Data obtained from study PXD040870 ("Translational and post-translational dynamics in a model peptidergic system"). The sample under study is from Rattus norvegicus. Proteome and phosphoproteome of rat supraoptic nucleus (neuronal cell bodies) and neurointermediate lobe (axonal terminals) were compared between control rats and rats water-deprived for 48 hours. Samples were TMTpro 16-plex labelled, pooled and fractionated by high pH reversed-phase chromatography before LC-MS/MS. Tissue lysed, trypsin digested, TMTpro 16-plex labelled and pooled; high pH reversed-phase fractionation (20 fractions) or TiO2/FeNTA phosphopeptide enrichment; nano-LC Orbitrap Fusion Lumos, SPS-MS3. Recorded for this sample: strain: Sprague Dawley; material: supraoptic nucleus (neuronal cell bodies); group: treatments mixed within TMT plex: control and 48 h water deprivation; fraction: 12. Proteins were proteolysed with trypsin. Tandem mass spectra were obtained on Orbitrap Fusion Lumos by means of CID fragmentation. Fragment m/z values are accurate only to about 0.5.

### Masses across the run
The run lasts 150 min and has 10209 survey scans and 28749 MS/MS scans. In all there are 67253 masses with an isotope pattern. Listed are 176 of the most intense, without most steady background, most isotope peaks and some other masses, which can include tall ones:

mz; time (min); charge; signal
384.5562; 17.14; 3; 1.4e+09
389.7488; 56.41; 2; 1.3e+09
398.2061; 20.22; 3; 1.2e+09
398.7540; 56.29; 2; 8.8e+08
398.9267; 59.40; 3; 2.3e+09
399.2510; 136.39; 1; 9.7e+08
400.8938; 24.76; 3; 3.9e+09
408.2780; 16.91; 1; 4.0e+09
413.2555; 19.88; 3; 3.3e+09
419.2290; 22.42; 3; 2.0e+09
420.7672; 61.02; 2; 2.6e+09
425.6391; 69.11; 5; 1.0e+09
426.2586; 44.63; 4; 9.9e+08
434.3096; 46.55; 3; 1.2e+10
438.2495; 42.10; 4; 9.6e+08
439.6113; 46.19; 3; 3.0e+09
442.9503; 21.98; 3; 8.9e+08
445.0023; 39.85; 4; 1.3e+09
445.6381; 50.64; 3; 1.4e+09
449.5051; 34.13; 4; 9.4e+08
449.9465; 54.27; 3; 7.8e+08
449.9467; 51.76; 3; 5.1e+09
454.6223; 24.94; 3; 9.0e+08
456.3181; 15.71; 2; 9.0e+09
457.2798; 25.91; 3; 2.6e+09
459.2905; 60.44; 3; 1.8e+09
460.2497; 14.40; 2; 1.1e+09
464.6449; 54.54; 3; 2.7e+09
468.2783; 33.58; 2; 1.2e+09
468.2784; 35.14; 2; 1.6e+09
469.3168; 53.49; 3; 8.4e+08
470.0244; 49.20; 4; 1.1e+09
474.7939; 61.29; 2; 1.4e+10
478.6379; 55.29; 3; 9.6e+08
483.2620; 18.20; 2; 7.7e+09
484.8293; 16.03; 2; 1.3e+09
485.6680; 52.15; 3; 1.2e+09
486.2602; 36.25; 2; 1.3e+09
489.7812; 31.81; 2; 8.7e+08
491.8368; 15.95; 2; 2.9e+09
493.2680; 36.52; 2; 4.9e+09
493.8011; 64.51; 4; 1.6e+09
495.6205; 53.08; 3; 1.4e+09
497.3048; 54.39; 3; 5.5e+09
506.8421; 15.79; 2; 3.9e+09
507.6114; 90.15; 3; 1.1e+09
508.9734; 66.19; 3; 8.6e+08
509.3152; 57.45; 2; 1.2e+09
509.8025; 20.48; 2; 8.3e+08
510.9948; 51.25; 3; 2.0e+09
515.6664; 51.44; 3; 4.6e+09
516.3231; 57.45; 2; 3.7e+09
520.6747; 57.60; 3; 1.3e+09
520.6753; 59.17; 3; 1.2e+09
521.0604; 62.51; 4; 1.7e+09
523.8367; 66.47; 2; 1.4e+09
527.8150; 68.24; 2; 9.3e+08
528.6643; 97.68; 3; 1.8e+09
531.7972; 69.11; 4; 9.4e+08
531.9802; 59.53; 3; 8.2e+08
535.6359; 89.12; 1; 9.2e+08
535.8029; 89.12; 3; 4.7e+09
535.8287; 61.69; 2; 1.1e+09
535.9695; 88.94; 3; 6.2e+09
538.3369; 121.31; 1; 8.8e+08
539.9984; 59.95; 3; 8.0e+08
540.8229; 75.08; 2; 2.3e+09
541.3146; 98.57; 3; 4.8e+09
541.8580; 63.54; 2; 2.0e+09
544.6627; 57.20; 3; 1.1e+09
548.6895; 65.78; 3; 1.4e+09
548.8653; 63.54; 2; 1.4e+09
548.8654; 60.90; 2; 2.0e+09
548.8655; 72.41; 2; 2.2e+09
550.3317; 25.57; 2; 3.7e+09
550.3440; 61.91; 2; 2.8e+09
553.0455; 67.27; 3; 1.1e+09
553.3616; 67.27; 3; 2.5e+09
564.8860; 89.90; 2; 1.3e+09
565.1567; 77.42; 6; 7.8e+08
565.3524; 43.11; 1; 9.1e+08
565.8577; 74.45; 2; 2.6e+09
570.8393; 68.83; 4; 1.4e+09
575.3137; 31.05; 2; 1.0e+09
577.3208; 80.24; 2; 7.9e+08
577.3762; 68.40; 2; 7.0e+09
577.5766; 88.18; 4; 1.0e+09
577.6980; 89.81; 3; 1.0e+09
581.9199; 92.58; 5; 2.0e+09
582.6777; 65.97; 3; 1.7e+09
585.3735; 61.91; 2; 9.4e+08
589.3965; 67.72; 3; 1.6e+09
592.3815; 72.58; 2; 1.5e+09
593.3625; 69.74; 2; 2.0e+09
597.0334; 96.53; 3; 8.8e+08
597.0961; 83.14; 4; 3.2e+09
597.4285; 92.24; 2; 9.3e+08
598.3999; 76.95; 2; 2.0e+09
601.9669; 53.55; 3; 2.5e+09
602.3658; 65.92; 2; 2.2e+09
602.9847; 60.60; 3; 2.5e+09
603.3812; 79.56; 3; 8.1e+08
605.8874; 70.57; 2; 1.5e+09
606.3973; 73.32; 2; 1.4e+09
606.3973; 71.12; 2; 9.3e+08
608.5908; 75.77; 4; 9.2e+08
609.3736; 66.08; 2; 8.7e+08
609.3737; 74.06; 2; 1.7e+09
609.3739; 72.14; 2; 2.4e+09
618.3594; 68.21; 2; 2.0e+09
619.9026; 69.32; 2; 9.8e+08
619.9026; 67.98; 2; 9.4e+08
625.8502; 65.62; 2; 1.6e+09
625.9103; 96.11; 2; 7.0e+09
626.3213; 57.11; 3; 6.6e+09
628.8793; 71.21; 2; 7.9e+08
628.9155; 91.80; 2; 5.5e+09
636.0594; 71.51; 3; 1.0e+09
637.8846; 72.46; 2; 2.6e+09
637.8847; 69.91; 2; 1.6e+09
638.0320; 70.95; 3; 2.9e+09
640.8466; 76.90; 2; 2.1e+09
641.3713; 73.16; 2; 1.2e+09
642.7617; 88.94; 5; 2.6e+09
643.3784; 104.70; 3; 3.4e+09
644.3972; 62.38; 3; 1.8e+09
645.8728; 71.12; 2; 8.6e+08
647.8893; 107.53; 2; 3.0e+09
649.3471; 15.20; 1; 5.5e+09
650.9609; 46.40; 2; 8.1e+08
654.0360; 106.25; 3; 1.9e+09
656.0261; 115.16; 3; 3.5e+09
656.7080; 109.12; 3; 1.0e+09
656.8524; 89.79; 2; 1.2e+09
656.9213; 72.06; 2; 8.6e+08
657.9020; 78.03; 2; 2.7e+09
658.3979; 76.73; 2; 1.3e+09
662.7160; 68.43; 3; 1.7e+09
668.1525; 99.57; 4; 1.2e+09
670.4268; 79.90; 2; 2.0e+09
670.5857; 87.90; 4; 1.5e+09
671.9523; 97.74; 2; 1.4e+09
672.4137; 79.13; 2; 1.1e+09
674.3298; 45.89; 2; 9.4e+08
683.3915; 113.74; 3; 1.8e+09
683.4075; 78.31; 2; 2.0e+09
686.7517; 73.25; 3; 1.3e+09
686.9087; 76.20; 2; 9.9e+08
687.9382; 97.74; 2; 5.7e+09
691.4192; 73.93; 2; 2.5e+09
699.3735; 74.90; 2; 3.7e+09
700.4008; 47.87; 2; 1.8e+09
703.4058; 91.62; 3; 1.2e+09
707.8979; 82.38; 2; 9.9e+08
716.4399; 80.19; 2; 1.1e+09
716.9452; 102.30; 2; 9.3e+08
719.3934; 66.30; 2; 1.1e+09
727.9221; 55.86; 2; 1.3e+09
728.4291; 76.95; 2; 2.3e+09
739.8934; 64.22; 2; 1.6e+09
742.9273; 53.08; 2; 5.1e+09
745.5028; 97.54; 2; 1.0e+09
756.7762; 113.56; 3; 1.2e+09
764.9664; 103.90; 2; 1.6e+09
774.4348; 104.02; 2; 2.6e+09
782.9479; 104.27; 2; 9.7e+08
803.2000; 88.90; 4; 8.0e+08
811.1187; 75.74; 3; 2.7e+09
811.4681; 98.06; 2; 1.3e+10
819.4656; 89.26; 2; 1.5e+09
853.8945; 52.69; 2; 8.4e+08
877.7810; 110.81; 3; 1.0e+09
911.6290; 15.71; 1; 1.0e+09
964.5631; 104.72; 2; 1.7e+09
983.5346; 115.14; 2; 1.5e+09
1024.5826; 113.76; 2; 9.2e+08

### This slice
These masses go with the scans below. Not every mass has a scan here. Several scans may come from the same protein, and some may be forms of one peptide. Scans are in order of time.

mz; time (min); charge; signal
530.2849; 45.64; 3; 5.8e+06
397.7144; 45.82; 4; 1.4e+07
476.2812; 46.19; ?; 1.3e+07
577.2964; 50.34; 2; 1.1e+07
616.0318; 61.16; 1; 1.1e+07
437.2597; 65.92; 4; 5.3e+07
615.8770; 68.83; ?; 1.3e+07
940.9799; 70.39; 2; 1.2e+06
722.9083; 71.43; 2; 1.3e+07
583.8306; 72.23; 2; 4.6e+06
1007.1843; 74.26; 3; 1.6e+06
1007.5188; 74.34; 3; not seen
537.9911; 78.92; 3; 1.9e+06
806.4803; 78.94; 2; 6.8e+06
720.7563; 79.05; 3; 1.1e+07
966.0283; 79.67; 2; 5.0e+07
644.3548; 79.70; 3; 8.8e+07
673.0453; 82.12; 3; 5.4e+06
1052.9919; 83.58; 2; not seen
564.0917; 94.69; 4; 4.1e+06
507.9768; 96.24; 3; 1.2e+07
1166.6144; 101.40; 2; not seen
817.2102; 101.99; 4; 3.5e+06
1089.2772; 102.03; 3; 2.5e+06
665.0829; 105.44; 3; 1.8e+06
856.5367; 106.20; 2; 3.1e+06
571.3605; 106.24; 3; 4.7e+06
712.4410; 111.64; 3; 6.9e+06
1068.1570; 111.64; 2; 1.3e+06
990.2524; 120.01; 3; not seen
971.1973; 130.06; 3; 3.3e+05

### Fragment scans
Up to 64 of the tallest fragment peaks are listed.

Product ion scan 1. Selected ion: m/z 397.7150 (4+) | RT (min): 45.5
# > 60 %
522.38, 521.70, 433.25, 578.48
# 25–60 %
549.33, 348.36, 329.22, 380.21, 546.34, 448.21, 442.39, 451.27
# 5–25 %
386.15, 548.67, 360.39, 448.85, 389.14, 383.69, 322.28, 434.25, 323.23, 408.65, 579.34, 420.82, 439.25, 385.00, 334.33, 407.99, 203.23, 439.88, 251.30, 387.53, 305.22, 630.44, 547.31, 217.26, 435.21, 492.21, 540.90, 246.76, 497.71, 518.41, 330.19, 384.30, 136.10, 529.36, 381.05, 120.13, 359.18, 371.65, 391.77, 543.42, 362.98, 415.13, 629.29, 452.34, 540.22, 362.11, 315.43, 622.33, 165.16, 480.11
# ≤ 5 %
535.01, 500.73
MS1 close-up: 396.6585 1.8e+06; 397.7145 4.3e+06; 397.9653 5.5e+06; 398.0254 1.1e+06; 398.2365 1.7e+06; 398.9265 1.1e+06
Ranked matches: {"[TMTpro]-QIFEHHYPGR": "99%"}
Source protein: Asparagine synthetase [glutamine-hydrolyzing] (Asns, P49088)
Peak assignments: [(120.13, "imm. F"), (136.10, "imm. Y"), (315.43, "y5²⁺"), (329.22, "y3"), (348.36, "y8³⁺"), (383.69, "y6²⁺"), (433.25, "b1"), (434.25, "b1+i"), (448.21, "y7²⁺"), (492.21, "y4"), (518.41, "a2"), (521.70, "y8²⁺"), (529.36, "b2-NH3"), (546.34, "b2"), (547.31, "b2+i"), (548.67, "b6²⁺"), (578.48, "y9²⁺"), (629.29, "y5"), (630.44, "b7²⁺")]

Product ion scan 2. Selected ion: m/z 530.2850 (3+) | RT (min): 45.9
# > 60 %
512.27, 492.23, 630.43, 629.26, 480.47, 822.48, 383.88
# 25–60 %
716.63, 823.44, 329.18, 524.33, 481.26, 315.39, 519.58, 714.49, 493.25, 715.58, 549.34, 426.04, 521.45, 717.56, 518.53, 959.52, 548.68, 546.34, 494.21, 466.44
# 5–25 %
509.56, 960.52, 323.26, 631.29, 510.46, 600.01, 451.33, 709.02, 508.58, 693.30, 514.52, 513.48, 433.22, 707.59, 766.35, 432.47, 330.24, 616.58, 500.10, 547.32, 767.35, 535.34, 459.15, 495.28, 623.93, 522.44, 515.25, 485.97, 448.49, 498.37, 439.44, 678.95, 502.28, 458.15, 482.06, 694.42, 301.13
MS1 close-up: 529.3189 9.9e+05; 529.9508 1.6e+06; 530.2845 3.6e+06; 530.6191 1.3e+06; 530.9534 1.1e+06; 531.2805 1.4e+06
Ranked matches: {"[TMTpro]-QIFEHHYPGR selected as M+1": "99%"}
Source protein: Asparagine synthetase [glutamine-hydrolyzing] (Asns, P49088)
Peak assignments: [(315.39, "y5²⁺"), (329.18, "y3"), (383.88, "y6²⁺"), (433.22, "b1"), (448.49, "y7²⁺"), (480.47, "b5²⁺"), (492.23, "y4"), (524.33, "precursor-H2O³⁺"), (546.34, "b2"), (548.68, "b6²⁺"), (629.26, "y5"), (630.43, "b7²⁺"), (678.95, "b8²⁺"), (707.59, "b9²⁺"), (766.35, "y6"), (822.48, "b4"), (959.52, "b5")]

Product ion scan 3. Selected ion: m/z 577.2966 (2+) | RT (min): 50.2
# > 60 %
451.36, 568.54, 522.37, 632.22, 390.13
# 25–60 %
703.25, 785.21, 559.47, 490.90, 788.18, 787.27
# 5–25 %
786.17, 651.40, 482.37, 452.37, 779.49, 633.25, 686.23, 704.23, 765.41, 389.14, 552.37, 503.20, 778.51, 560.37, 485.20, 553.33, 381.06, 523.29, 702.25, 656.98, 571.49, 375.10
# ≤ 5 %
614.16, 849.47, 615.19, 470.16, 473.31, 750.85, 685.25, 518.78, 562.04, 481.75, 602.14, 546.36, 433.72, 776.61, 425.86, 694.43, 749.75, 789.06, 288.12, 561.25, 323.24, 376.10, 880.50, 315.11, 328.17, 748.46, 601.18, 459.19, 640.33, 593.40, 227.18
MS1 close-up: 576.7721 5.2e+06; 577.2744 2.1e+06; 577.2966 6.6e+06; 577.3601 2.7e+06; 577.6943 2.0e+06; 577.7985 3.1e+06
Ranked matches: {"[Acetyl]-MNTNEAK[TMTpro]": "99%"}
Source protein: Adenylate kinase isoenzyme 5 (Ak5, A6HWM1)
Peak assignments: [(288.12, "b2"), (389.14, "b3"), (433.72, "y5²⁺"), (451.36, "y1"), (452.37, "y1+i"), (485.20, "b4-H2O"), (490.90, "y6²⁺"), (503.20, "b4"), (522.37, "y2"), (523.29, "y2+i"), (568.54, "precursor-H2O²⁺"), (614.16, "b5-H2O"), (632.22, "b5"), (633.25, "b5+i"), (651.40, "y3"), (685.25, "b6-H2O"), (686.23, "b6-NH3"), (703.25, "b6"), (704.23, "b6+i"), (748.46, "y4-NH3"), (765.41, "y4"), (849.47, "y5-NH3")]

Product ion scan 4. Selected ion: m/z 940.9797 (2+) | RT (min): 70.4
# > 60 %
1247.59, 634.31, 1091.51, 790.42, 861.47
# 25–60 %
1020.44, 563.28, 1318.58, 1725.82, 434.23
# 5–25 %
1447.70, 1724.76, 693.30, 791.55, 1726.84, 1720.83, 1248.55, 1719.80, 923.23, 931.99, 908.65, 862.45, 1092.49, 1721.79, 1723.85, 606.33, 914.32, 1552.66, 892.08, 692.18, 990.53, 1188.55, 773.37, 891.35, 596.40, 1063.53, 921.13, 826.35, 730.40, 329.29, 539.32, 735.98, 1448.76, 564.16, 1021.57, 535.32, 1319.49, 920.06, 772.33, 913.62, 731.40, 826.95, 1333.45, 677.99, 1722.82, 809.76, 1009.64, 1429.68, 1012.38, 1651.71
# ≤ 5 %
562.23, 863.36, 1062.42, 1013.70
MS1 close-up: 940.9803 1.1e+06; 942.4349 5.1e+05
Ranked matches: {"[TMTpro]-EEAPC[Carbamidomethyl]EAPPGPLPGR": "99%"}
Source protein: PH domain leucine-rich repeat protein phosphatase 1 (Phlpp1, Q9WTR8)
Peak assignments: [(329.29, "y3"), (434.23, "b1"), (535.32, "a2"), (539.32, "y5"), (563.28, "b2"), (564.16, "b2+i"), (596.40, "y6"), (606.33, "a3"), (634.31, "b3"), (693.30, "y7"), (731.40, "b4"), (772.33, "y8-H2O"), (773.37, "y8-NH3"), (790.42, "y8"), (791.55, "y8+i"), (861.47, "y9"), (862.45, "y9+i"), (891.35, "b5"), (931.99, "precursor-H2O²⁺"), (990.53, "y10"), (1020.44, "b6"), (1021.57, "b6+i"), (1063.53, "a7"), (1091.51, "b7"), (1092.49, "b7+i"), (1188.55, "b8"), (1247.59, "y12"), (1248.55, "y12+i"), (1318.58, "y13"), (1319.49, "y13+i"), (1429.68, "y14-H2O"), (1447.70, "y14"), (1448.76, "y14+i"), (1552.66, "b12")]

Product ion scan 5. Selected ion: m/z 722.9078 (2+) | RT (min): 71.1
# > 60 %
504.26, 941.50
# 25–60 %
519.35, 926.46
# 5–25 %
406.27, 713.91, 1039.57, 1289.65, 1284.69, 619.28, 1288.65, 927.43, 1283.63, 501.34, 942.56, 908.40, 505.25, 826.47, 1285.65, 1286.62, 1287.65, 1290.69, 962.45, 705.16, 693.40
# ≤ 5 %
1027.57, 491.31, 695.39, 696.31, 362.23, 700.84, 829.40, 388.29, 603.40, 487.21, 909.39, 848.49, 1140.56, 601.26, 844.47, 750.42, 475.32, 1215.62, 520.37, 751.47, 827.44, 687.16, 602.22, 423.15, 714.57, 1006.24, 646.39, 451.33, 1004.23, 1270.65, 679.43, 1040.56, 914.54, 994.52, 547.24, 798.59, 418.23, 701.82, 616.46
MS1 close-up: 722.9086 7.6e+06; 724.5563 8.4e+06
Ranked matches: {"[TMTpro]-TLPPLN[Deamidated]GGQSR": "99%"}
Source protein: Adenylate kinase isoenzyme 5 (Ak5, A6HWM1)
Peak assignments: [(406.27, "b1"), (487.21, "y5-NH3"), (491.31, "a2"), (501.34, "b2-H2O"), (504.26, "y5"), (505.25, "y5+i"), (519.35, "b2"), (601.26, "y6-H2O"), (616.46, "b3"), (619.28, "y6"), (695.39, "b4-H2O"), (713.91, "precursor-H2O²⁺"), (798.59, "a5"), (826.47, "b5"), (827.44, "b5+i"), (829.40, "y8"), (908.40, "y9-H2O"), (926.46, "y9"), (927.43, "y9+i"), (941.50, "b6"), (942.56, "b6+i"), (1027.57, "a8"), (1039.57, "y10"), (1040.56, "y10+i"), (1270.65, "b10")]

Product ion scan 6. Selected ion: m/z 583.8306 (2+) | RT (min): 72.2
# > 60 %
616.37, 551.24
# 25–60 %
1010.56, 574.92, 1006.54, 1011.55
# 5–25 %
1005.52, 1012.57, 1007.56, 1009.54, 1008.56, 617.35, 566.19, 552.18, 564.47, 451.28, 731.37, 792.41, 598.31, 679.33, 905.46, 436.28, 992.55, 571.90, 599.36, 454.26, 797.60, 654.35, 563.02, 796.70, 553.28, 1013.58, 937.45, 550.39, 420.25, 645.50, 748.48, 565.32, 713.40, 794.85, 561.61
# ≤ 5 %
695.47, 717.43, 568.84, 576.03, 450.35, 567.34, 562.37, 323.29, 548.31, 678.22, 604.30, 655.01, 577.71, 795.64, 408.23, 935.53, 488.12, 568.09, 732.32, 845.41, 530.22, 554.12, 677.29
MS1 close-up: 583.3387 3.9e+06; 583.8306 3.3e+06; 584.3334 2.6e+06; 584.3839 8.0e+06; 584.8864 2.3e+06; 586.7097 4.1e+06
Ranked matches: {"[TMTpro]-MDQIISR": "99%"}
Source protein: RCG23054 (rCG_23054, A6KN79)
Peak assignments: [(408.23, "a1"), (436.28, "b1"), (551.24, "b2"), (552.18, "b2+i"), (574.92, "precursor-H2O²⁺"), (598.31, "y5-H2O"), (616.37, "y5"), (617.35, "y5+i"), (679.33, "b3"), (713.40, "y6-H2O"), (731.37, "y6"), (732.32, "y6+i"), (792.41, "b4"), (905.46, "b5"), (992.55, "b6")]

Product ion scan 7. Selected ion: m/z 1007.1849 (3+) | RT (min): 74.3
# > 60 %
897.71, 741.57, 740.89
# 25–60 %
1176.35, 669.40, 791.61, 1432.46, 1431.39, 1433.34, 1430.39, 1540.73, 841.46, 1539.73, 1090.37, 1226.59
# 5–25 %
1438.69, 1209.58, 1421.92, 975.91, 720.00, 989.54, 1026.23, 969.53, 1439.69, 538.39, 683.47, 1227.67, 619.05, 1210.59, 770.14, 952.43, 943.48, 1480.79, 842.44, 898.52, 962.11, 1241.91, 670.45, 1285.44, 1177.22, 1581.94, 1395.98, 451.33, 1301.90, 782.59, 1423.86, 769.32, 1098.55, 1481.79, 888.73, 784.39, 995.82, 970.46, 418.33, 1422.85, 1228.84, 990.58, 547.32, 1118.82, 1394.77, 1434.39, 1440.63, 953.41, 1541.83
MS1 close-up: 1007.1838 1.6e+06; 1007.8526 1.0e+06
Ranked matches: {"[TMTpro]-LEQK[TMTpro]EEDTPDQEQGDMSK[TMTpro]": "99%"}
Source protein: RAB, member of RAS oncogene family like 2 (Rabl2, A0A0G2QC52)
Peak assignments: [(418.33, "b1"), (451.33, "y1"), (538.39, "y2"), (547.32, "b2"), (619.05, "b5²⁺"), (669.40, "y3"), (670.45, "y3+i"), (683.47, "b6²⁺"), (720.00, "y10²⁺"), (740.89, "b7²⁺"), (782.59, "y15³⁺ or b8-H2O²⁺"), (784.39, "y4"), (791.61, "b8²⁺"), (841.46, "y5"), (842.44, "y5+i"), (897.71, "b10²⁺"), (952.43, "y6-NH3 or b11-H2O²⁺"), (969.53, "y6"), (970.46, "y6+i"), (1026.23, "b12²⁺"), (1090.37, "b13²⁺"), (1098.55, "y7"), (1118.82, "b14²⁺"), (1176.35, "b15²⁺"), (1209.58, "y8-NH3"), (1210.59, "y8-NH3+i"), (1226.59, "y8"), (1227.67, "y8+i"), (1241.91, "b16²⁺"), (1285.44, "b17²⁺"), (1301.90, "y17²⁺"), (1438.69, "y10"), (1439.69, "y10+i"), (1480.79, "b7"), (1481.79, "b7+i"), (1539.73, "y11"), (1540.73, "y11+i"), (1581.94, "b8")]

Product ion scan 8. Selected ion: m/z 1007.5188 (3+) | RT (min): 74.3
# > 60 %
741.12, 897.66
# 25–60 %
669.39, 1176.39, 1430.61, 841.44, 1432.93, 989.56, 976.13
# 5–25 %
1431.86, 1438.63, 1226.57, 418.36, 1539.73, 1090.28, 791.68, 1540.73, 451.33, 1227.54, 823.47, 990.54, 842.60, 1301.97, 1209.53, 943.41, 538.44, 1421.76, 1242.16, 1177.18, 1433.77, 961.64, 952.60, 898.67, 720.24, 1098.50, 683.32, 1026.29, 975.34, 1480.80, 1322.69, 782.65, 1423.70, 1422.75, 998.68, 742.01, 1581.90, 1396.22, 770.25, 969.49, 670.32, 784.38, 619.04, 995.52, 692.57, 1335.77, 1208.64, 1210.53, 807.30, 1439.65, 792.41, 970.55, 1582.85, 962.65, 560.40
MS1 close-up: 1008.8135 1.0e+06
Ranked matches: {"[TMTpro]-LEQK[TMTpro]EEDTPDQEQGDMSK[TMTpro] selected as M+1": "99%"}
Source protein: RAB, member of RAS oncogene family like 2 (Rabl2, A0A0G2QC52)
Peak assignments: [(418.36, "b1"), (451.33, "y1"), (538.44, "y2"), (619.04, "b5²⁺"), (669.39, "y3"), (670.32, "y3+i"), (683.32, "b6²⁺"), (741.12, "b7²⁺"), (770.25, "y11²⁺"), (782.65, "y15³⁺ or b8-H2O²⁺"), (784.38, "y4"), (791.68, "b8²⁺"), (823.47, "y5-H2O"), (841.44, "y5"), (842.60, "y5+i"), (897.66, "b10²⁺"), (961.64, "b11²⁺"), (969.49, "y6"), (1026.29, "b12²⁺"), (1090.28, "b13²⁺"), (1098.50, "y7"), (1176.39, "b15²⁺"), (1209.53, "y8-NH3"), (1210.53, "y8-NH3+i"), (1226.57, "y8"), (1227.54, "y8+i"), (1301.97, "y17²⁺"), (1438.63, "y10"), (1439.65, "y10+i"), (1480.80, "b7"), (1539.73, "y11"), (1540.73, "y11+i"), (1581.90, "b8"), (1582.85, "b8+i")]

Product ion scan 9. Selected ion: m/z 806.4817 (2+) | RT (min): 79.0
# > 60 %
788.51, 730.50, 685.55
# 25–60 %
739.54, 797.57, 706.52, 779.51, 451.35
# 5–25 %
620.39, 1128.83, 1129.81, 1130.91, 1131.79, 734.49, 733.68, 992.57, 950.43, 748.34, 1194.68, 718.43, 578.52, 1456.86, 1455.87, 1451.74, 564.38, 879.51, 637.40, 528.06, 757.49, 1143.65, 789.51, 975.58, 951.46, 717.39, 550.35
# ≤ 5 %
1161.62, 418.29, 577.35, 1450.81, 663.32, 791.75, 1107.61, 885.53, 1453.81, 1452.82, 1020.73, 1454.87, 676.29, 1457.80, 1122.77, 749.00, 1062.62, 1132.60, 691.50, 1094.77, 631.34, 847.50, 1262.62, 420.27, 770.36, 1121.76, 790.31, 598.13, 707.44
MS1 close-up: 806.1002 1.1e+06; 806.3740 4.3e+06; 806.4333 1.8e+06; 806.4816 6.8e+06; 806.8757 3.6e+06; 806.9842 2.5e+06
Ranked matches: {"[TMTpro]-LSDINQSVK[TMTpro]": "99%"}
Source protein: Phenylalanine--tRNA ligase, mitochondrial (Fars2, Q6AYQ3)
Peak assignments: [(418.29, "b1"), (451.35, "y1"), (550.35, "y2"), (620.39, "b3"), (637.40, "y3"), (797.57, "precursor-H2O²⁺"), (847.50, "b5"), (879.51, "y5"), (992.57, "y6"), (1062.62, "b7"), (1107.61, "y7"), (1143.65, "b8-H2O"), (1161.62, "b8"), (1194.68, "y8")]

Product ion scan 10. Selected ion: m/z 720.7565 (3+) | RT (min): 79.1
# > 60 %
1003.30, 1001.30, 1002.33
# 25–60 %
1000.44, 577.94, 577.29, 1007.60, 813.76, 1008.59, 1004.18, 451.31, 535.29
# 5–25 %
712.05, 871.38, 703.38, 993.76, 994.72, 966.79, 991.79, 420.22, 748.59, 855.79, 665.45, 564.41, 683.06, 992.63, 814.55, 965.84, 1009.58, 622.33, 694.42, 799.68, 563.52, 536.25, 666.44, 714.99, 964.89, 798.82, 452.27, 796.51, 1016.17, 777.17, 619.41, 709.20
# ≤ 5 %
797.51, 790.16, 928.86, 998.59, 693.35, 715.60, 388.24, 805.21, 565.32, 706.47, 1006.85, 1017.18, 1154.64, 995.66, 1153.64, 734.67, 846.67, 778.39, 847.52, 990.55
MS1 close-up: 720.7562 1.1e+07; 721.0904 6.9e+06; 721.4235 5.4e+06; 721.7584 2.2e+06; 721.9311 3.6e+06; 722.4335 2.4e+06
Ranked matches: {"[TMTpro]-DDSVK[TMTpro]PNMTLK[TMTpro]": "99%"}
Source protein: Vacuolar protein sorting 13 homolog C (Vps13c, A0A8I5ZMR7)
Peak assignments: [(420.22, "b1"), (451.31, "y1"), (452.27, "y1+i"), (535.29, "b2"), (536.25, "b2+i"), (564.41, "y2"), (565.32, "y2+i"), (577.29, "b5²⁺"), (622.33, "b3"), (665.45, "y3"), (683.06, "b7²⁺"), (693.35, "a4"), (703.38, "b4-H2O"), (748.59, "b8²⁺"), (796.51, "y4"), (813.76, "y9²⁺"), (855.79, "b10²⁺"), (871.38, "y10²⁺"), (990.55, "y6-NH3"), (1007.60, "y6"), (1008.59, "y6+i"), (1153.64, "b5")]

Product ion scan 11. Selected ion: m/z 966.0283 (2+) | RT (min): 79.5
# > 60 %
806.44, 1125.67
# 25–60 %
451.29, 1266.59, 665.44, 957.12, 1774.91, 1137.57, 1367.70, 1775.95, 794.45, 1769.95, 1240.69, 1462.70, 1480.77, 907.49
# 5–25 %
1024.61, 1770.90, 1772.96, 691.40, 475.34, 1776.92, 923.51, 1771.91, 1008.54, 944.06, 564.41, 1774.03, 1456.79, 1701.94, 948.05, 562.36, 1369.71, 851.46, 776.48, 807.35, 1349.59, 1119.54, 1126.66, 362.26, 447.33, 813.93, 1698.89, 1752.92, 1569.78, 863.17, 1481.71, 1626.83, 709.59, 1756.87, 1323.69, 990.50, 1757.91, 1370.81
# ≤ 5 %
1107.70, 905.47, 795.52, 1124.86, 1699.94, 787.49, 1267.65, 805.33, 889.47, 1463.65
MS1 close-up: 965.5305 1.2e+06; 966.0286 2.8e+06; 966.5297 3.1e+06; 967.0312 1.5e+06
Ranked matches: {"[TMTpro]-GLSEDTTEETLK[TMTpro]": "99%"}
Source protein: Nucleolin (Ncl, P13383)
Peak assignments: [(362.26, "b1"), (447.33, "a2"), (451.29, "y1"), (475.34, "b2"), (562.36, "b3"), (564.41, "y2"), (665.44, "y3"), (691.40, "b4"), (776.48, "y4-H2O or y11-H2O²⁺"), (794.45, "y4"), (795.52, "y4+i"), (806.44, "b5"), (807.35, "b5+i"), (889.47, "b6-H2O"), (905.47, "y5-H2O"), (907.49, "b6"), (923.51, "y5"), (957.12, "precursor-H2O²⁺"), (990.50, "b7-H2O"), (1008.54, "b7"), (1024.61, "y6"), (1107.70, "y7-H2O"), (1119.54, "b8-H2O"), (1125.67, "y7"), (1126.66, "y7+i"), (1137.57, "b8"), (1240.69, "y8"), (1266.59, "b9"), (1267.65, "b9+i"), (1349.59, "b10-H2O"), (1367.70, "b10"), (1369.71, "y9"), (1370.81, "y9+i"), (1456.79, "y10"), (1462.70, "b11-H2O"), (1463.65, "b11-H2O+i"), (1480.77, "b11"), (1481.71, "b11+i"), (1569.78, "y11")]

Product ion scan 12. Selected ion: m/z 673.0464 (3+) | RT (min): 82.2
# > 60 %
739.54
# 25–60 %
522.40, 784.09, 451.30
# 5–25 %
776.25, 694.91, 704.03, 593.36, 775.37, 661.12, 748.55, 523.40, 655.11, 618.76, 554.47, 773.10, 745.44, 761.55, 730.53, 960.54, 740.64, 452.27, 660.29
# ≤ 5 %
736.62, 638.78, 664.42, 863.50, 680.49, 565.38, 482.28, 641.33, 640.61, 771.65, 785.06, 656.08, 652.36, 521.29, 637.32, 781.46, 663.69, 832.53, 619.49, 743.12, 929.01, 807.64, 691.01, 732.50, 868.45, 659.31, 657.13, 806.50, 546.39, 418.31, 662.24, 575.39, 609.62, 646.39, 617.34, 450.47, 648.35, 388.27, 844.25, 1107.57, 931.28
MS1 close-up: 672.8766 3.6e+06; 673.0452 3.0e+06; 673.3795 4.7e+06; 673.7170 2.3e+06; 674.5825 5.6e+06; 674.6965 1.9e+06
Ranked matches: {"[TMTpro]-LQAGASQFETSAAK[TMTpro]": "99%"}
Source protein: Vesicle-associated membrane protein 3 (Vamp3, P63025) (or a close relative)
Peak assignments: [(418.31, "b1"), (451.30, "y1"), (452.27, "y1+i"), (522.40, "y2"), (523.40, "y2+i"), (546.39, "b2"), (575.39, "y3-H2O"), (593.36, "y3"), (617.34, "b3"), (618.76, "b9²⁺"), (680.49, "y4"), (704.03, "b11-H2O²⁺"), (739.54, "b12-H2O²⁺"), (745.44, "b5"), (748.55, "b12²⁺"), (775.37, "b13-H2O²⁺ or b13-NH3²⁺"), (781.46, "y5"), (784.09, "b13²⁺"), (832.53, "b6"), (960.54, "b7"), (1107.57, "b8")]

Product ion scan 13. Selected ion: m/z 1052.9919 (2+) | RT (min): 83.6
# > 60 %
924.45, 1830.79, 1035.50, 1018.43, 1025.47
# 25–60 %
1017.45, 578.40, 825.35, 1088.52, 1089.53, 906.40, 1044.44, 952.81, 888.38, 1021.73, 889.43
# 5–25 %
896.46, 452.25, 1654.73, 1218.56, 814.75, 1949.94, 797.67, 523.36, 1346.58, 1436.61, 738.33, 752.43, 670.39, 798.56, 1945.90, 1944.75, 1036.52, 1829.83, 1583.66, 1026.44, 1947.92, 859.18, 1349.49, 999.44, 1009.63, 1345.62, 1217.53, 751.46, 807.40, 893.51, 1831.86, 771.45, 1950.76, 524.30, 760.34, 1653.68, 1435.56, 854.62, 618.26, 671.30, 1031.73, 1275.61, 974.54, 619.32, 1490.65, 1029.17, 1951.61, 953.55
Ranked matches: {"[TMTpro]-FAFSSEDEGAGSGPADTR": "90%"}
Source protein: non-specific serine/threonine protein kinase (Mast3, A0A8I6A5R8)
Peak assignments: [(452.25, "b1"), (523.36, "b2"), (670.39, "b3"), (671.30, "b3+i"), (760.34, "y8"), (888.38, "y10"), (999.44, "y11-H2O"), (1017.45, "y11"), (1044.44, "precursor-H2O²⁺"), (1088.52, "b7"), (1217.53, "b8"), (1345.62, "b10"), (1435.56, "y15"), (1653.68, "y17"), (1829.83, "b16")]

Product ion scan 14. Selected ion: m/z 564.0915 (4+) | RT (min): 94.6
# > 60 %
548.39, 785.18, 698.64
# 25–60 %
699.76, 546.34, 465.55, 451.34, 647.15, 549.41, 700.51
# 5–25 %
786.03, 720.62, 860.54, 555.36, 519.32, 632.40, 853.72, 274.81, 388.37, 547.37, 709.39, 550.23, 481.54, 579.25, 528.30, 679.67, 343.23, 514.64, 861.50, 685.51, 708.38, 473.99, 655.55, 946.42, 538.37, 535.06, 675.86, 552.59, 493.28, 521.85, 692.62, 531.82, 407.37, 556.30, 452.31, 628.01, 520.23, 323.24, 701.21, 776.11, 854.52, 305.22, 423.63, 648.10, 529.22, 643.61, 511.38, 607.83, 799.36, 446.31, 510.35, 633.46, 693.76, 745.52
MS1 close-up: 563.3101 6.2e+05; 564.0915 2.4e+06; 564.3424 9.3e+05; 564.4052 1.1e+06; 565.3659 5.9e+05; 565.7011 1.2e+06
Ranked matches: {"[TMTpro]-VDLIDK[TMTpro]FEHPK[TMTpro]": "99%"}
Source protein: Phenylalanine--tRNA ligase, mitochondrial (Fars2, Q6AYQ3)
Peak assignments: [(274.81, "y2²⁺"), (343.23, "y3²⁺"), (451.34, "y1"), (452.31, "y1+i"), (465.55, "y6³⁺"), (481.54, "y5²⁺"), (519.32, "b2"), (520.23, "b2+i"), (548.39, "y2"), (549.41, "y2+i"), (579.25, "y9³⁺"), (632.40, "b3"), (633.46, "b3+i"), (647.15, "b6²⁺"), (685.51, "y3"), (720.62, "b7²⁺"), (745.52, "b4"), (785.18, "b8²⁺"), (853.72, "b9²⁺"), (860.54, "b5"), (861.50, "b5+i")]

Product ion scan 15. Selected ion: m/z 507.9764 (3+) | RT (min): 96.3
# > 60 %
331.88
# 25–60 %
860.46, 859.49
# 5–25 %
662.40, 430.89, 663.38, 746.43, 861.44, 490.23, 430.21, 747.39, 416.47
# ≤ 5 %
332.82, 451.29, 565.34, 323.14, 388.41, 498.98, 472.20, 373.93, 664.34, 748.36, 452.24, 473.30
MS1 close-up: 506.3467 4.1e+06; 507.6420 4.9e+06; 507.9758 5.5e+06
Ranked matches: no peptide assigned

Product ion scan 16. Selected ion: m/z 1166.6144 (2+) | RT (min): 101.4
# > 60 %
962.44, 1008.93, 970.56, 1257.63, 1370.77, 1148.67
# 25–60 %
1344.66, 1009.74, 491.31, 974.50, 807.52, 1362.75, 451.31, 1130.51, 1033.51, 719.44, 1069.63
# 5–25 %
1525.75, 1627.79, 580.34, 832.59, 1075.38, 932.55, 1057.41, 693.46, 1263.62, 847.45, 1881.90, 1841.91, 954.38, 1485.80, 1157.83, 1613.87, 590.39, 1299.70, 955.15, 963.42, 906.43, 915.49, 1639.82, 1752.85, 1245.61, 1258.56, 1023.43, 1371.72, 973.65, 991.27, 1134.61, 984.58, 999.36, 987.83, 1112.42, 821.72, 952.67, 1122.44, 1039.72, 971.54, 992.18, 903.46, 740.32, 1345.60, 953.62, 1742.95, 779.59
Ranked matches: {"[TMTpro]-ADVEQDAETVYNLEK[TMTpro]": "99%"}
Source protein: E3 ubiquitin-protein ligase listerin (Ltn1, F1M9Q3)
Peak assignments: [(451.31, "y1"), (491.31, "b2"), (580.34, "y2"), (590.39, "b3"), (693.46, "y3"), (719.44, "b4"), (807.52, "y4"), (847.45, "b5"), (962.44, "b6"), (963.42, "b6+i"), (970.56, "y5"), (971.54, "y5+i"), (1033.51, "b7"), (1069.63, "y6"), (1134.61, "a8"), (1157.83, "precursor-H2O²⁺"), (1245.61, "b9-H2O"), (1263.62, "b9"), (1299.70, "y8"), (1344.66, "b10-H2O"), (1345.60, "b10-H2O+i"), (1362.75, "b10"), (1370.77, "y9"), (1371.72, "y9+i"), (1485.80, "y10"), (1525.75, "b11"), (1613.87, "y11"), (1639.82, "b12"), (1742.95, "y12"), (1752.85, "b13"), (1841.91, "y13"), (1881.90, "b14")]

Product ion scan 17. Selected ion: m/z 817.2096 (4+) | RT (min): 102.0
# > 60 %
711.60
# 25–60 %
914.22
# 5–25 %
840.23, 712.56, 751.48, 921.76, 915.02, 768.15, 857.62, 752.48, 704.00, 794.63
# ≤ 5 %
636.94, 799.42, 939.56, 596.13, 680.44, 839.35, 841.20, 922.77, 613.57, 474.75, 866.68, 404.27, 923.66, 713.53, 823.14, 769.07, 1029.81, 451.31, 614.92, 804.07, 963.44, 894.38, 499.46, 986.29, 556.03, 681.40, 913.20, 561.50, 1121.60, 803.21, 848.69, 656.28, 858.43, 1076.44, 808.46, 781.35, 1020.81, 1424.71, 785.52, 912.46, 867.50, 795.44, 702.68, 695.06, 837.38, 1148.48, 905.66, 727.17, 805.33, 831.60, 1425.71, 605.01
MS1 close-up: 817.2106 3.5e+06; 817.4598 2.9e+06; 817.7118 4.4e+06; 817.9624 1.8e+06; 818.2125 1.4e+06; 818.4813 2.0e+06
Ranked matches: {"[TMTpro]-VYLAPDGTSSEYGSIPVDINK[TMTpro]K[TMTpro]": "99%"}
Source protein: Plexin-B2 (Plxnb2, A6K7K6)
Peak assignments: [(404.27, "b1"), (451.31, "y1"), (613.57, "y5²⁺"), (614.92, "y11³⁺"), (680.44, "b3"), (681.40, "b3+i"), (704.00, "b11-H2O²⁺"), (711.60, "y7²⁺"), (751.48, "b4"), (752.48, "b4+i"), (768.15, "y8²⁺"), (794.63, "b12²⁺"), (823.14, "b13²⁺"), (839.35, "y18³⁺"), (840.23, "y10²⁺"), (857.62, "b14-H2O²⁺"), (914.22, "b15-H2O²⁺"), (921.76, "y11²⁺"), (963.44, "b6"), (1029.81, "y13²⁺")]

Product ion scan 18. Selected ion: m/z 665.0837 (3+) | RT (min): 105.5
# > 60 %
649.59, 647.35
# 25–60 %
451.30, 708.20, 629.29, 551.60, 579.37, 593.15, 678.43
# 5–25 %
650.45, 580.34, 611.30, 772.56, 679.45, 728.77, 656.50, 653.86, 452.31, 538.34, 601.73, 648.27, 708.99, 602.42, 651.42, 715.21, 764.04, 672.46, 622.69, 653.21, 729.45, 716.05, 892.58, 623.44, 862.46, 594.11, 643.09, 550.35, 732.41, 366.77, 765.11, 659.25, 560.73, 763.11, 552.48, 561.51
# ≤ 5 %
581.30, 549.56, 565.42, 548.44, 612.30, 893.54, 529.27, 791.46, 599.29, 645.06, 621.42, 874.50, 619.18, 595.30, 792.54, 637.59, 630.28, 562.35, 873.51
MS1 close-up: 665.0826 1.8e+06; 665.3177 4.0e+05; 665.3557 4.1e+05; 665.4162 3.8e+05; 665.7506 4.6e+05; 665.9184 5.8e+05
Ranked matches: {"[TMTpro]-LSQALGNITIVQK[TMTpro]": "99%"}
Source protein: ATP-dependent (S)-NAD(P)H-hydrate dehydratase (Naxd, D4AAT7)
Peak assignments: [(451.30, "y1"), (452.31, "y1+i"), (551.60, "b8²⁺"), (579.37, "y2"), (601.73, "b9²⁺"), (649.59, "b10-H2O²⁺"), (678.43, "y3"), (679.45, "y3+i"), (708.20, "b11²⁺"), (791.46, "y4"), (892.58, "y5"), (893.54, "y5+i")]

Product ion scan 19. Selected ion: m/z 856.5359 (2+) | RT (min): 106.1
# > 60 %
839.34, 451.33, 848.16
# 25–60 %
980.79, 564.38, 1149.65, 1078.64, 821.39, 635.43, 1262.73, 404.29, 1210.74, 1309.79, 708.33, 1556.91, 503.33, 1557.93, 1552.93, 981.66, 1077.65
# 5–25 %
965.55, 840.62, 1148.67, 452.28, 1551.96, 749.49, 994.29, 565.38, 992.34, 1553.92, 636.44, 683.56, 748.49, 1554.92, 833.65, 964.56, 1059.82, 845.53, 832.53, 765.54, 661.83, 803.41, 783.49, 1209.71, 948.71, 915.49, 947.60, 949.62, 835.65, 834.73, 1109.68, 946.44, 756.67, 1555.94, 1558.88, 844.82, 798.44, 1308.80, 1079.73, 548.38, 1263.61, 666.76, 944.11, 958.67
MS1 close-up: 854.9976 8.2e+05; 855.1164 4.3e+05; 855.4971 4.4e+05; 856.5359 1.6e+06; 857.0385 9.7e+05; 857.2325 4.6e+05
Ranked matches: {"[TMTpro]-VVTC[Carbamidomethyl]SLLALK[TMTpro]": "99%"}
Source protein: E3 ubiquitin-protein ligase listerin (Ltn1, F1M9Q3)
Peak assignments: [(404.29, "b1"), (451.33, "y1"), (452.28, "y1+i"), (503.33, "b2"), (564.38, "y2"), (565.38, "y2+i"), (635.43, "y3"), (636.44, "y3+i"), (748.49, "y4"), (946.44, "b6-H2O"), (948.71, "y6"), (964.56, "b6"), (1077.65, "b7"), (1148.67, "b8"), (1209.71, "y8"), (1308.80, "y9")]

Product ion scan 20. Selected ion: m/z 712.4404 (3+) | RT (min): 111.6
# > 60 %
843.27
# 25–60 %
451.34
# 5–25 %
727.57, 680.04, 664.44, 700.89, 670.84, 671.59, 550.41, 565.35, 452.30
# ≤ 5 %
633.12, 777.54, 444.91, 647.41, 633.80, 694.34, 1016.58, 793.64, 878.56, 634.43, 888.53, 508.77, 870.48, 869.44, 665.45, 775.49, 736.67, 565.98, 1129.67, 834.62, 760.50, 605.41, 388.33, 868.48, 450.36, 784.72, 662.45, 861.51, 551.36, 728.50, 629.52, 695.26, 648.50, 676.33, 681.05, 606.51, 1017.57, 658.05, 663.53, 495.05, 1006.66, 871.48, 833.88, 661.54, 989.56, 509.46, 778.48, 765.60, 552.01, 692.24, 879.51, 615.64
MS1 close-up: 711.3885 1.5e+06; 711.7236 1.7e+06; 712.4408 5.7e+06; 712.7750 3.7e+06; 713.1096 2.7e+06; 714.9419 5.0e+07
Ranked matches: {"[TMTpro]-SVGNLLQLQTLNVK[TMTpro]": "99%"}
Source protein: E3 ubiquitin-protein ligase LRSAM1 (Lrsam1, A0A8I6AEY5)
Peak assignments: [(451.34, "y1"), (452.30, "y1+i"), (508.77, "b7²⁺"), (550.41, "y2"), (551.36, "y2+i"), (565.35, "b8²⁺"), (634.43, "a4"), (647.41, "y3-NH3"), (648.50, "y3-NH3+i"), (664.44, "y3"), (665.45, "y3+i"), (670.84, "b10-H2O²⁺"), (680.04, "b10²⁺"), (727.57, "b11-H2O²⁺"), (736.67, "b11²⁺"), (760.50, "y4-NH3"), (775.49, "b5"), (777.54, "y4"), (778.48, "y4+i"), (793.64, "b12²⁺"), (843.27, "b13²⁺"), (870.48, "b6-H2O"), (871.48, "b6-H2O+i"), (878.56, "y5"), (879.51, "y5+i"), (888.53, "b6"), (1016.58, "b7"), (1017.57, "b7+i"), (1129.67, "b8")]

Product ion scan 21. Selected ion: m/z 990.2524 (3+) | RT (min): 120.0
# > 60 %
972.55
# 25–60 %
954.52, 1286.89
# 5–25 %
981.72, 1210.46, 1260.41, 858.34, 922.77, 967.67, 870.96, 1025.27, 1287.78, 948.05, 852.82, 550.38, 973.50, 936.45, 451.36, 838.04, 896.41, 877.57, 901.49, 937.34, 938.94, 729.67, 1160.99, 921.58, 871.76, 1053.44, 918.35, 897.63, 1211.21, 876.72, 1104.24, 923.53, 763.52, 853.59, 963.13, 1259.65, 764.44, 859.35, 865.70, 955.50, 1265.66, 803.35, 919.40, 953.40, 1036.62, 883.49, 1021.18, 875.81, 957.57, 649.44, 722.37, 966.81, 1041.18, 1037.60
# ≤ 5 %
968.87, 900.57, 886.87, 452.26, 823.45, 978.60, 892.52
Ranked matches: {"[TMTpro]-K[TMTpro]FSLPLYFVSAADGTNVVK[TMTpro]": "99%"}
Source protein: RAB, member of RAS oncogene family like 2 (Rabl2, A0A0G2QC52)
Peak assignments: [(451.36, "y1"), (452.26, "y1+i"), (550.38, "y2"), (649.44, "y3"), (729.67, "b7²⁺"), (763.52, "y4"), (838.04, "y13²⁺"), (852.82, "b9²⁺"), (896.41, "b10²⁺"), (921.58, "y6"), (922.77, "b11-H2O²⁺"), (954.52, "b3-NH3"), (955.50, "b3-NH3+i"), (1036.62, "y7"), (1053.44, "b14²⁺"), (1160.99, "b16²⁺"), (1210.46, "b17²⁺"), (1259.65, "b18²⁺"), (1265.66, "y10")]

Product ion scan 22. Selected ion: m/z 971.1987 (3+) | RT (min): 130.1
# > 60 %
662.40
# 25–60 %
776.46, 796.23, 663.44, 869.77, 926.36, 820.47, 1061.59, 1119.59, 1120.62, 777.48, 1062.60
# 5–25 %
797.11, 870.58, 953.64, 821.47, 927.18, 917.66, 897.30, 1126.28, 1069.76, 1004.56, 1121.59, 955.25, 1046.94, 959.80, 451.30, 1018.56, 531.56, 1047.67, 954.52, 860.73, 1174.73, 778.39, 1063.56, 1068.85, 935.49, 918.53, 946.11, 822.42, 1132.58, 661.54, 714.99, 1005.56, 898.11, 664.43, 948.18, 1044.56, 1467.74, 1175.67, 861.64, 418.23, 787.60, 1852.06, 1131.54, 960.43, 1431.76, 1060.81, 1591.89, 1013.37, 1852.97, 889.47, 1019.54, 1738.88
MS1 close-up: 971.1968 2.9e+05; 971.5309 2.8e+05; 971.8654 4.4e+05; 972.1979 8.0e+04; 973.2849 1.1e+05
Ranked matches: {"[TMTpro]-IEGSEPTTPFNLFIGN[Deamidated]LNPNK[TMTpro]": "80%", "[TMTpro]-IEGSEPTTPFNLFIGNLN[Deamidated]PNK[TMTpro]": "10%", "[TMTpro]-IEGSEPTTPFNLFIGNLNPN[Deamidated]K[TMTpro]": "5%"}
Source protein: Nucleolin (Ncl, P13383)
Peak assignments, taking the likeliest candidate: [(418.23, "b1"), (451.30, "y1"), (531.56, "y7²⁺"), (661.54, "y9²⁺"), (662.40, "y3"), (663.44, "y3+i"), (776.46, "y4"), (777.48, "y4+i"), (796.23, "b12²⁺"), (820.47, "b5"), (821.47, "b5+i"), (860.73, "b13-H2O²⁺"), (869.77, "b13²⁺"), (897.30, "y13²⁺"), (926.36, "b14²⁺"), (1004.56, "y6"), (1005.56, "y6+i"), (1018.56, "b7"), (1019.54, "b7+i"), (1044.56, "y7-NH3"), (1046.94, "y16²⁺"), (1061.59, "y7"), (1062.60, "y7+i"), (1068.85, "b17²⁺"), (1119.59, "b8"), (1174.73, "y8"), (1175.67, "y8+i")]

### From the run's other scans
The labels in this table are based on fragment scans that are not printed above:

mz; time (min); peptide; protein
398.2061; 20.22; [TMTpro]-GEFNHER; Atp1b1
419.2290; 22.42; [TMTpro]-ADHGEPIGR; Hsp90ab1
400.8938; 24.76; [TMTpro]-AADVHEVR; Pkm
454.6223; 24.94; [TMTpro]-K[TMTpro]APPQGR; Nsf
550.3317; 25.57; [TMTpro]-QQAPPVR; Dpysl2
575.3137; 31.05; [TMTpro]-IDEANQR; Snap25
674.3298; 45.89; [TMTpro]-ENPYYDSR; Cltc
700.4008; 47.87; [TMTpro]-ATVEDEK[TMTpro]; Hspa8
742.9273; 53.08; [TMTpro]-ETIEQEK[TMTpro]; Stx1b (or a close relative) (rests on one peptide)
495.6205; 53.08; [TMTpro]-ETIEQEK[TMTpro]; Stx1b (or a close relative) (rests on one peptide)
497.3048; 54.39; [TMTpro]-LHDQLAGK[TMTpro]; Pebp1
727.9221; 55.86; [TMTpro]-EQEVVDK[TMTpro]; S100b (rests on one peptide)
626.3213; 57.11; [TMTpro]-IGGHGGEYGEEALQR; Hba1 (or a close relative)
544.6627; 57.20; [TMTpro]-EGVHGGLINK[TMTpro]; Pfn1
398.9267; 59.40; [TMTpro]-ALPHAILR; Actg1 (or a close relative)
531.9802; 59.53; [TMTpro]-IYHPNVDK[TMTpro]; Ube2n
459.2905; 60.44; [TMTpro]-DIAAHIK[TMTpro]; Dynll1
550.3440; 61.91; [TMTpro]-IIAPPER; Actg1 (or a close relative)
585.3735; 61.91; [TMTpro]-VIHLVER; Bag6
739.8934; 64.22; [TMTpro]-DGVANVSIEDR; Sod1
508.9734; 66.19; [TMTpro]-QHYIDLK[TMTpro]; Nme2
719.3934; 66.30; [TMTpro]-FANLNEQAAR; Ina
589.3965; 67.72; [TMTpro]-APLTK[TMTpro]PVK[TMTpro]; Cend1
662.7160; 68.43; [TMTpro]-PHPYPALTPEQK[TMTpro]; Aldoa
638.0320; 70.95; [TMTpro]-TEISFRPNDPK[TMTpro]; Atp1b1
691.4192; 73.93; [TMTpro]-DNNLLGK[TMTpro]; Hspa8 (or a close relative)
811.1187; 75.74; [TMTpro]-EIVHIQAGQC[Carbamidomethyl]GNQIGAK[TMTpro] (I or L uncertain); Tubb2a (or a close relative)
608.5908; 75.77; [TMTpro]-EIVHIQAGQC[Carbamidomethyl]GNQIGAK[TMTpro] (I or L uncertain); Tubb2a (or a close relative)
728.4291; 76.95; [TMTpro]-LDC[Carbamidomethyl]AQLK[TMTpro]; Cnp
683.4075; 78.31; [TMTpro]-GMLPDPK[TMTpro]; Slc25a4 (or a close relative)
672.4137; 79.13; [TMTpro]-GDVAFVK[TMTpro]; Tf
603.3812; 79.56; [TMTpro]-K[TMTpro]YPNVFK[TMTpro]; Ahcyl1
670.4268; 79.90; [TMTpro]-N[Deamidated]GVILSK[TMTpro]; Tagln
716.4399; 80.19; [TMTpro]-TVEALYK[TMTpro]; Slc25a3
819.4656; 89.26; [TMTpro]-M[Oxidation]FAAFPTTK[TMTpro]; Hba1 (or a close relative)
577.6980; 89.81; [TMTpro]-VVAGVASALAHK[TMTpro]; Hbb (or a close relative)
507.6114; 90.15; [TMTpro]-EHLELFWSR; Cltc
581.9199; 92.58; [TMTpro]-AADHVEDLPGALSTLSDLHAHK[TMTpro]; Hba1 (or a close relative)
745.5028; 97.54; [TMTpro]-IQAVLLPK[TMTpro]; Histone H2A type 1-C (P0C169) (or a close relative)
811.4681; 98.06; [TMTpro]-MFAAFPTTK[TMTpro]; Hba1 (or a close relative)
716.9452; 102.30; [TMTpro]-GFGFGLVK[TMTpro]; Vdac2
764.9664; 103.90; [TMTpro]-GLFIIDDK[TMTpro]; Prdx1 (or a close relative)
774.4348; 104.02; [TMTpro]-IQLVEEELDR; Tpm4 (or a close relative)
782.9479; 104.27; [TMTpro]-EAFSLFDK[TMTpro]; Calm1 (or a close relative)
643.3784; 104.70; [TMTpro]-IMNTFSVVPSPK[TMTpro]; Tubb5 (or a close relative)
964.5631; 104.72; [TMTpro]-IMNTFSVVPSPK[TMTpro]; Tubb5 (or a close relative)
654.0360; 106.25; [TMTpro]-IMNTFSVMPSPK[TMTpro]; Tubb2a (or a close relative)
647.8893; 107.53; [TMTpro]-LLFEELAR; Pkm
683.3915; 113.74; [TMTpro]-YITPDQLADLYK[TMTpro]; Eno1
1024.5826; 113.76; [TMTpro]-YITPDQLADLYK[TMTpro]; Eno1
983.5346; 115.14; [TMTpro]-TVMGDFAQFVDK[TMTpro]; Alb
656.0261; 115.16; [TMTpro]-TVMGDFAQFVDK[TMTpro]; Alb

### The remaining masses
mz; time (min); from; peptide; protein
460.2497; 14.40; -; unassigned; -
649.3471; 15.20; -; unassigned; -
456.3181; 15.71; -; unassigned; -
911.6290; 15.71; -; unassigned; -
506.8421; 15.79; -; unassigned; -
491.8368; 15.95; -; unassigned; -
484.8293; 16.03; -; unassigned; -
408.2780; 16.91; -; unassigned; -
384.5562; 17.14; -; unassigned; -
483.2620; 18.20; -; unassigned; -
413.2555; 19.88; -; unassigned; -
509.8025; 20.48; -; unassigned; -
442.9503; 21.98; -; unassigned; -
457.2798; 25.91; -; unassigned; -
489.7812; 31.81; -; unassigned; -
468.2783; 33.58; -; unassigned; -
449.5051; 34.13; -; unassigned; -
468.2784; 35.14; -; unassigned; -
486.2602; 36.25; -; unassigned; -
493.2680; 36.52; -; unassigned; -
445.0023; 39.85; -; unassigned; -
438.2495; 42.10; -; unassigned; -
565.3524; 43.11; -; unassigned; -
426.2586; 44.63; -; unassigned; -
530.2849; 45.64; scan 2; [TMTpro]-QIFEHHYPGR selected as M+1; Asns
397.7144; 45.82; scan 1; [TMTpro]-QIFEHHYPGR; Asns
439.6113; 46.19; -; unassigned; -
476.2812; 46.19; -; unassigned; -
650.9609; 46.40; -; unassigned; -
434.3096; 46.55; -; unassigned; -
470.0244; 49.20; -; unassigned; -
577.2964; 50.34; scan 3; [Acetyl]-MNTNEAK[TMTpro]; Ak5
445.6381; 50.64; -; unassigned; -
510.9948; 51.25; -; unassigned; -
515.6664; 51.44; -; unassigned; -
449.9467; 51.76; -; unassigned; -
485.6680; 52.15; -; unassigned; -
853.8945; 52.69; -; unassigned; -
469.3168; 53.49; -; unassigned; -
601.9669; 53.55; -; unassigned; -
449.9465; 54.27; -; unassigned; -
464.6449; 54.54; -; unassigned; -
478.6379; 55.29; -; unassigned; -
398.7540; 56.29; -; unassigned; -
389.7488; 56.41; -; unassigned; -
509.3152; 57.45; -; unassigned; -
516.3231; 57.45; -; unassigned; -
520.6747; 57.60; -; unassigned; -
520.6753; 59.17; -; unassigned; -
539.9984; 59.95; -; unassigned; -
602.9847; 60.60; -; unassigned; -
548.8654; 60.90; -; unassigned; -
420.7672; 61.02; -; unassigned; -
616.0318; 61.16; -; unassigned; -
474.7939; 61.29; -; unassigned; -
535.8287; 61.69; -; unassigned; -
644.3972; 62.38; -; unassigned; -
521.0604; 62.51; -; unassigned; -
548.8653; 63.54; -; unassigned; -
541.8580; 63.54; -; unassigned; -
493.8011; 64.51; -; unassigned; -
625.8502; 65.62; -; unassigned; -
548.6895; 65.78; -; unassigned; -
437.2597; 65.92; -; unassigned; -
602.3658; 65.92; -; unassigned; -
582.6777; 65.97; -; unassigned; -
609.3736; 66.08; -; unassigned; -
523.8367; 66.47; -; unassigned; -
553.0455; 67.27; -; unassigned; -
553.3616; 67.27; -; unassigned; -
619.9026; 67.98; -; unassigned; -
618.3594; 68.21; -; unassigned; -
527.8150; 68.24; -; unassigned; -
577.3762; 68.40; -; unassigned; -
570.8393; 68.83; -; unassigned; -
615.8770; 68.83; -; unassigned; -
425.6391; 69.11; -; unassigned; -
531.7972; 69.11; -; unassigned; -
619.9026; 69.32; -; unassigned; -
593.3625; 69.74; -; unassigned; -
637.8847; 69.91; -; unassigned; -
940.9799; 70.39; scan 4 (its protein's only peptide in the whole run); [TMTpro]-EEAPC[Carbamidomethyl]EAPPGPLPGR; Phlpp1 (rests on one peptide)
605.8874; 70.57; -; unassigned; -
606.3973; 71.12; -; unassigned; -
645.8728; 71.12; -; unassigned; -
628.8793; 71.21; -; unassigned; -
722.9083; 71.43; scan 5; [TMTpro]-TLPPLN[Deamidated]GGQSR; Ak5
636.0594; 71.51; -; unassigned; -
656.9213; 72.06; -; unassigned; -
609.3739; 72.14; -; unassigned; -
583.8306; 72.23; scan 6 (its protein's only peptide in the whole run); [TMTpro]-MDQIISR; RCG23054 (A6KN79) (rests on one peptide)
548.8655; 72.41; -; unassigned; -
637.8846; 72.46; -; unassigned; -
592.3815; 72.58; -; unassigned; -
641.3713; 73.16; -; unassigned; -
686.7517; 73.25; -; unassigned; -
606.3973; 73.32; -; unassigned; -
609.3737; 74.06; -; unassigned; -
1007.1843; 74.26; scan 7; [TMTpro]-LEQK[TMTpro]EEDTPDQEQGDMSK[TMTpro]; Rabl2
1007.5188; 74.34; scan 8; [TMTpro]-LEQK[TMTpro]EEDTPDQEQGDMSK[TMTpro] selected as M+1; Rabl2
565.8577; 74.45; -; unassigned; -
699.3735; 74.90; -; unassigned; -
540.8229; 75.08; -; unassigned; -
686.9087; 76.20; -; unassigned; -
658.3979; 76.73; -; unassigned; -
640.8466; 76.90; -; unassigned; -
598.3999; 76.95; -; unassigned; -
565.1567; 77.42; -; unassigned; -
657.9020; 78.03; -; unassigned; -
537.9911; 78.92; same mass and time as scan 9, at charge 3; [TMTpro]-LSDINQSVK[TMTpro]; Fars2
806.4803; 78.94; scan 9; [TMTpro]-LSDINQSVK[TMTpro]; Fars2
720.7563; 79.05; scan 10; [TMTpro]-DDSVK[TMTpro]PNMTLK[TMTpro]; Vps13c
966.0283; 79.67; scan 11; [TMTpro]-GLSEDTTEETLK[TMTpro]; Ncl
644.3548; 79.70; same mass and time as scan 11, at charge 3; [TMTpro]-GLSEDTTEETLK[TMTpro]; Ncl
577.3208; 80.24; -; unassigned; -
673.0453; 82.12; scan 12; [TMTpro]-LQAGASQFETSAAK[TMTpro]; Vamp3 (or a close relative)
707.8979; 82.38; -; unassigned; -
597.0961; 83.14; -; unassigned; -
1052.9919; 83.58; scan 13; [TMTpro]-FAFSSEDEGAGSGPADTR; Mast3
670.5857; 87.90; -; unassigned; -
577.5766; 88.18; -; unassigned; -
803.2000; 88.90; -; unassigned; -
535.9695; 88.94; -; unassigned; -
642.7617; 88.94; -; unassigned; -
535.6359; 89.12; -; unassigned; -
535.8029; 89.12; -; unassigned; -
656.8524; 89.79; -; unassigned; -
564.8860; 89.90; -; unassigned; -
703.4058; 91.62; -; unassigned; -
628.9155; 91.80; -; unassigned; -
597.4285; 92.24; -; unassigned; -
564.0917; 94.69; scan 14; [TMTpro]-VDLIDK[TMTpro]FEHPK[TMTpro]; Fars2
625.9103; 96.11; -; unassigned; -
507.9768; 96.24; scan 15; unassigned; -
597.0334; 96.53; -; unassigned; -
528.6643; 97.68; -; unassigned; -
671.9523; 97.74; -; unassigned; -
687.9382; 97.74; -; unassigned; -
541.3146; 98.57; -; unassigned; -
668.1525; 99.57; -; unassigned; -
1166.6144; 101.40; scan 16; [TMTpro]-ADVEQDAETVYNLEK[TMTpro]; Ltn1
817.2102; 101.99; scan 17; [TMTpro]-VYLAPDGTSSEYGSIPVDINK[TMTpro]K[TMTpro]; Plxnb2
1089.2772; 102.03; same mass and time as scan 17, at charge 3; [TMTpro]-VYLAPDGTSSEYGSIPVDINK[TMTpro]K[TMTpro]; Plxnb2
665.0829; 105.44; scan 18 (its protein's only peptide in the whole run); [TMTpro]-LSQALGNITIVQK[TMTpro]; Naxd (rests on one peptide)
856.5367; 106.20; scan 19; [TMTpro]-VVTC[Carbamidomethyl]SLLALK[TMTpro]; Ltn1
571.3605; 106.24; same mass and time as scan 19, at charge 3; [TMTpro]-VVTC[Carbamidomethyl]SLLALK[TMTpro]; Ltn1
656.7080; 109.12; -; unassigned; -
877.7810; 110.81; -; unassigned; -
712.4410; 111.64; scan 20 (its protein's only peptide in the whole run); [TMTpro]-SVGNLLQLQTLNVK[TMTpro]; Lrsam1 (rests on one peptide)
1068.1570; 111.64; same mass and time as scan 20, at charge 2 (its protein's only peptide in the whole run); [TMTpro]-SVGNLLQLQTLNVK[TMTpro]; Lrsam1 (rests on one peptide)
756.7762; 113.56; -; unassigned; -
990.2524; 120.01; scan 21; [TMTpro]-K[TMTpro]FSLPLYFVSAADGTNVVK[TMTpro]; Rabl2
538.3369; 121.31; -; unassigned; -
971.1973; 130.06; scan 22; [TMTpro]-IEGSEPTTPFNLFIGN[Deamidated]LNPNK[TMTpro] (site uncertain); Ncl
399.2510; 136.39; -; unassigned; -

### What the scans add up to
- Scans 3 and 5: 2 peptides of Adenylate kinase isoenzyme 5 (Ak5, A6HWM1). These scans cover residues 1-7 and 66-76 of its 562 residues.
- Scans 7, 8 and 21: 2 peptides of RAB, member of RAS oncogene family like 2 (Rabl2, A0A0G2QC52). These scans cover residues 178-196 and 228-245 of its 250 residues.
- Scans 9 and 14: 2 peptides of Phenylalanine--tRNA ligase, mitochondrial (Fars2, Q6AYQ3). These scans cover residues 345-353 and 417-427 of its 472 residues.
- Scans 11 and 22: 2 peptides of Nucleolin (Ncl, P13383). These scans cover residues 302-322 and 581-592 of its 713 residues.
- Scans 16 and 19: 2 peptides of E3 ubiquitin-protein ligase listerin (Ltn1, F1M9Q3). These scans cover residues 255-264 and 502-516 of its 1798 residues.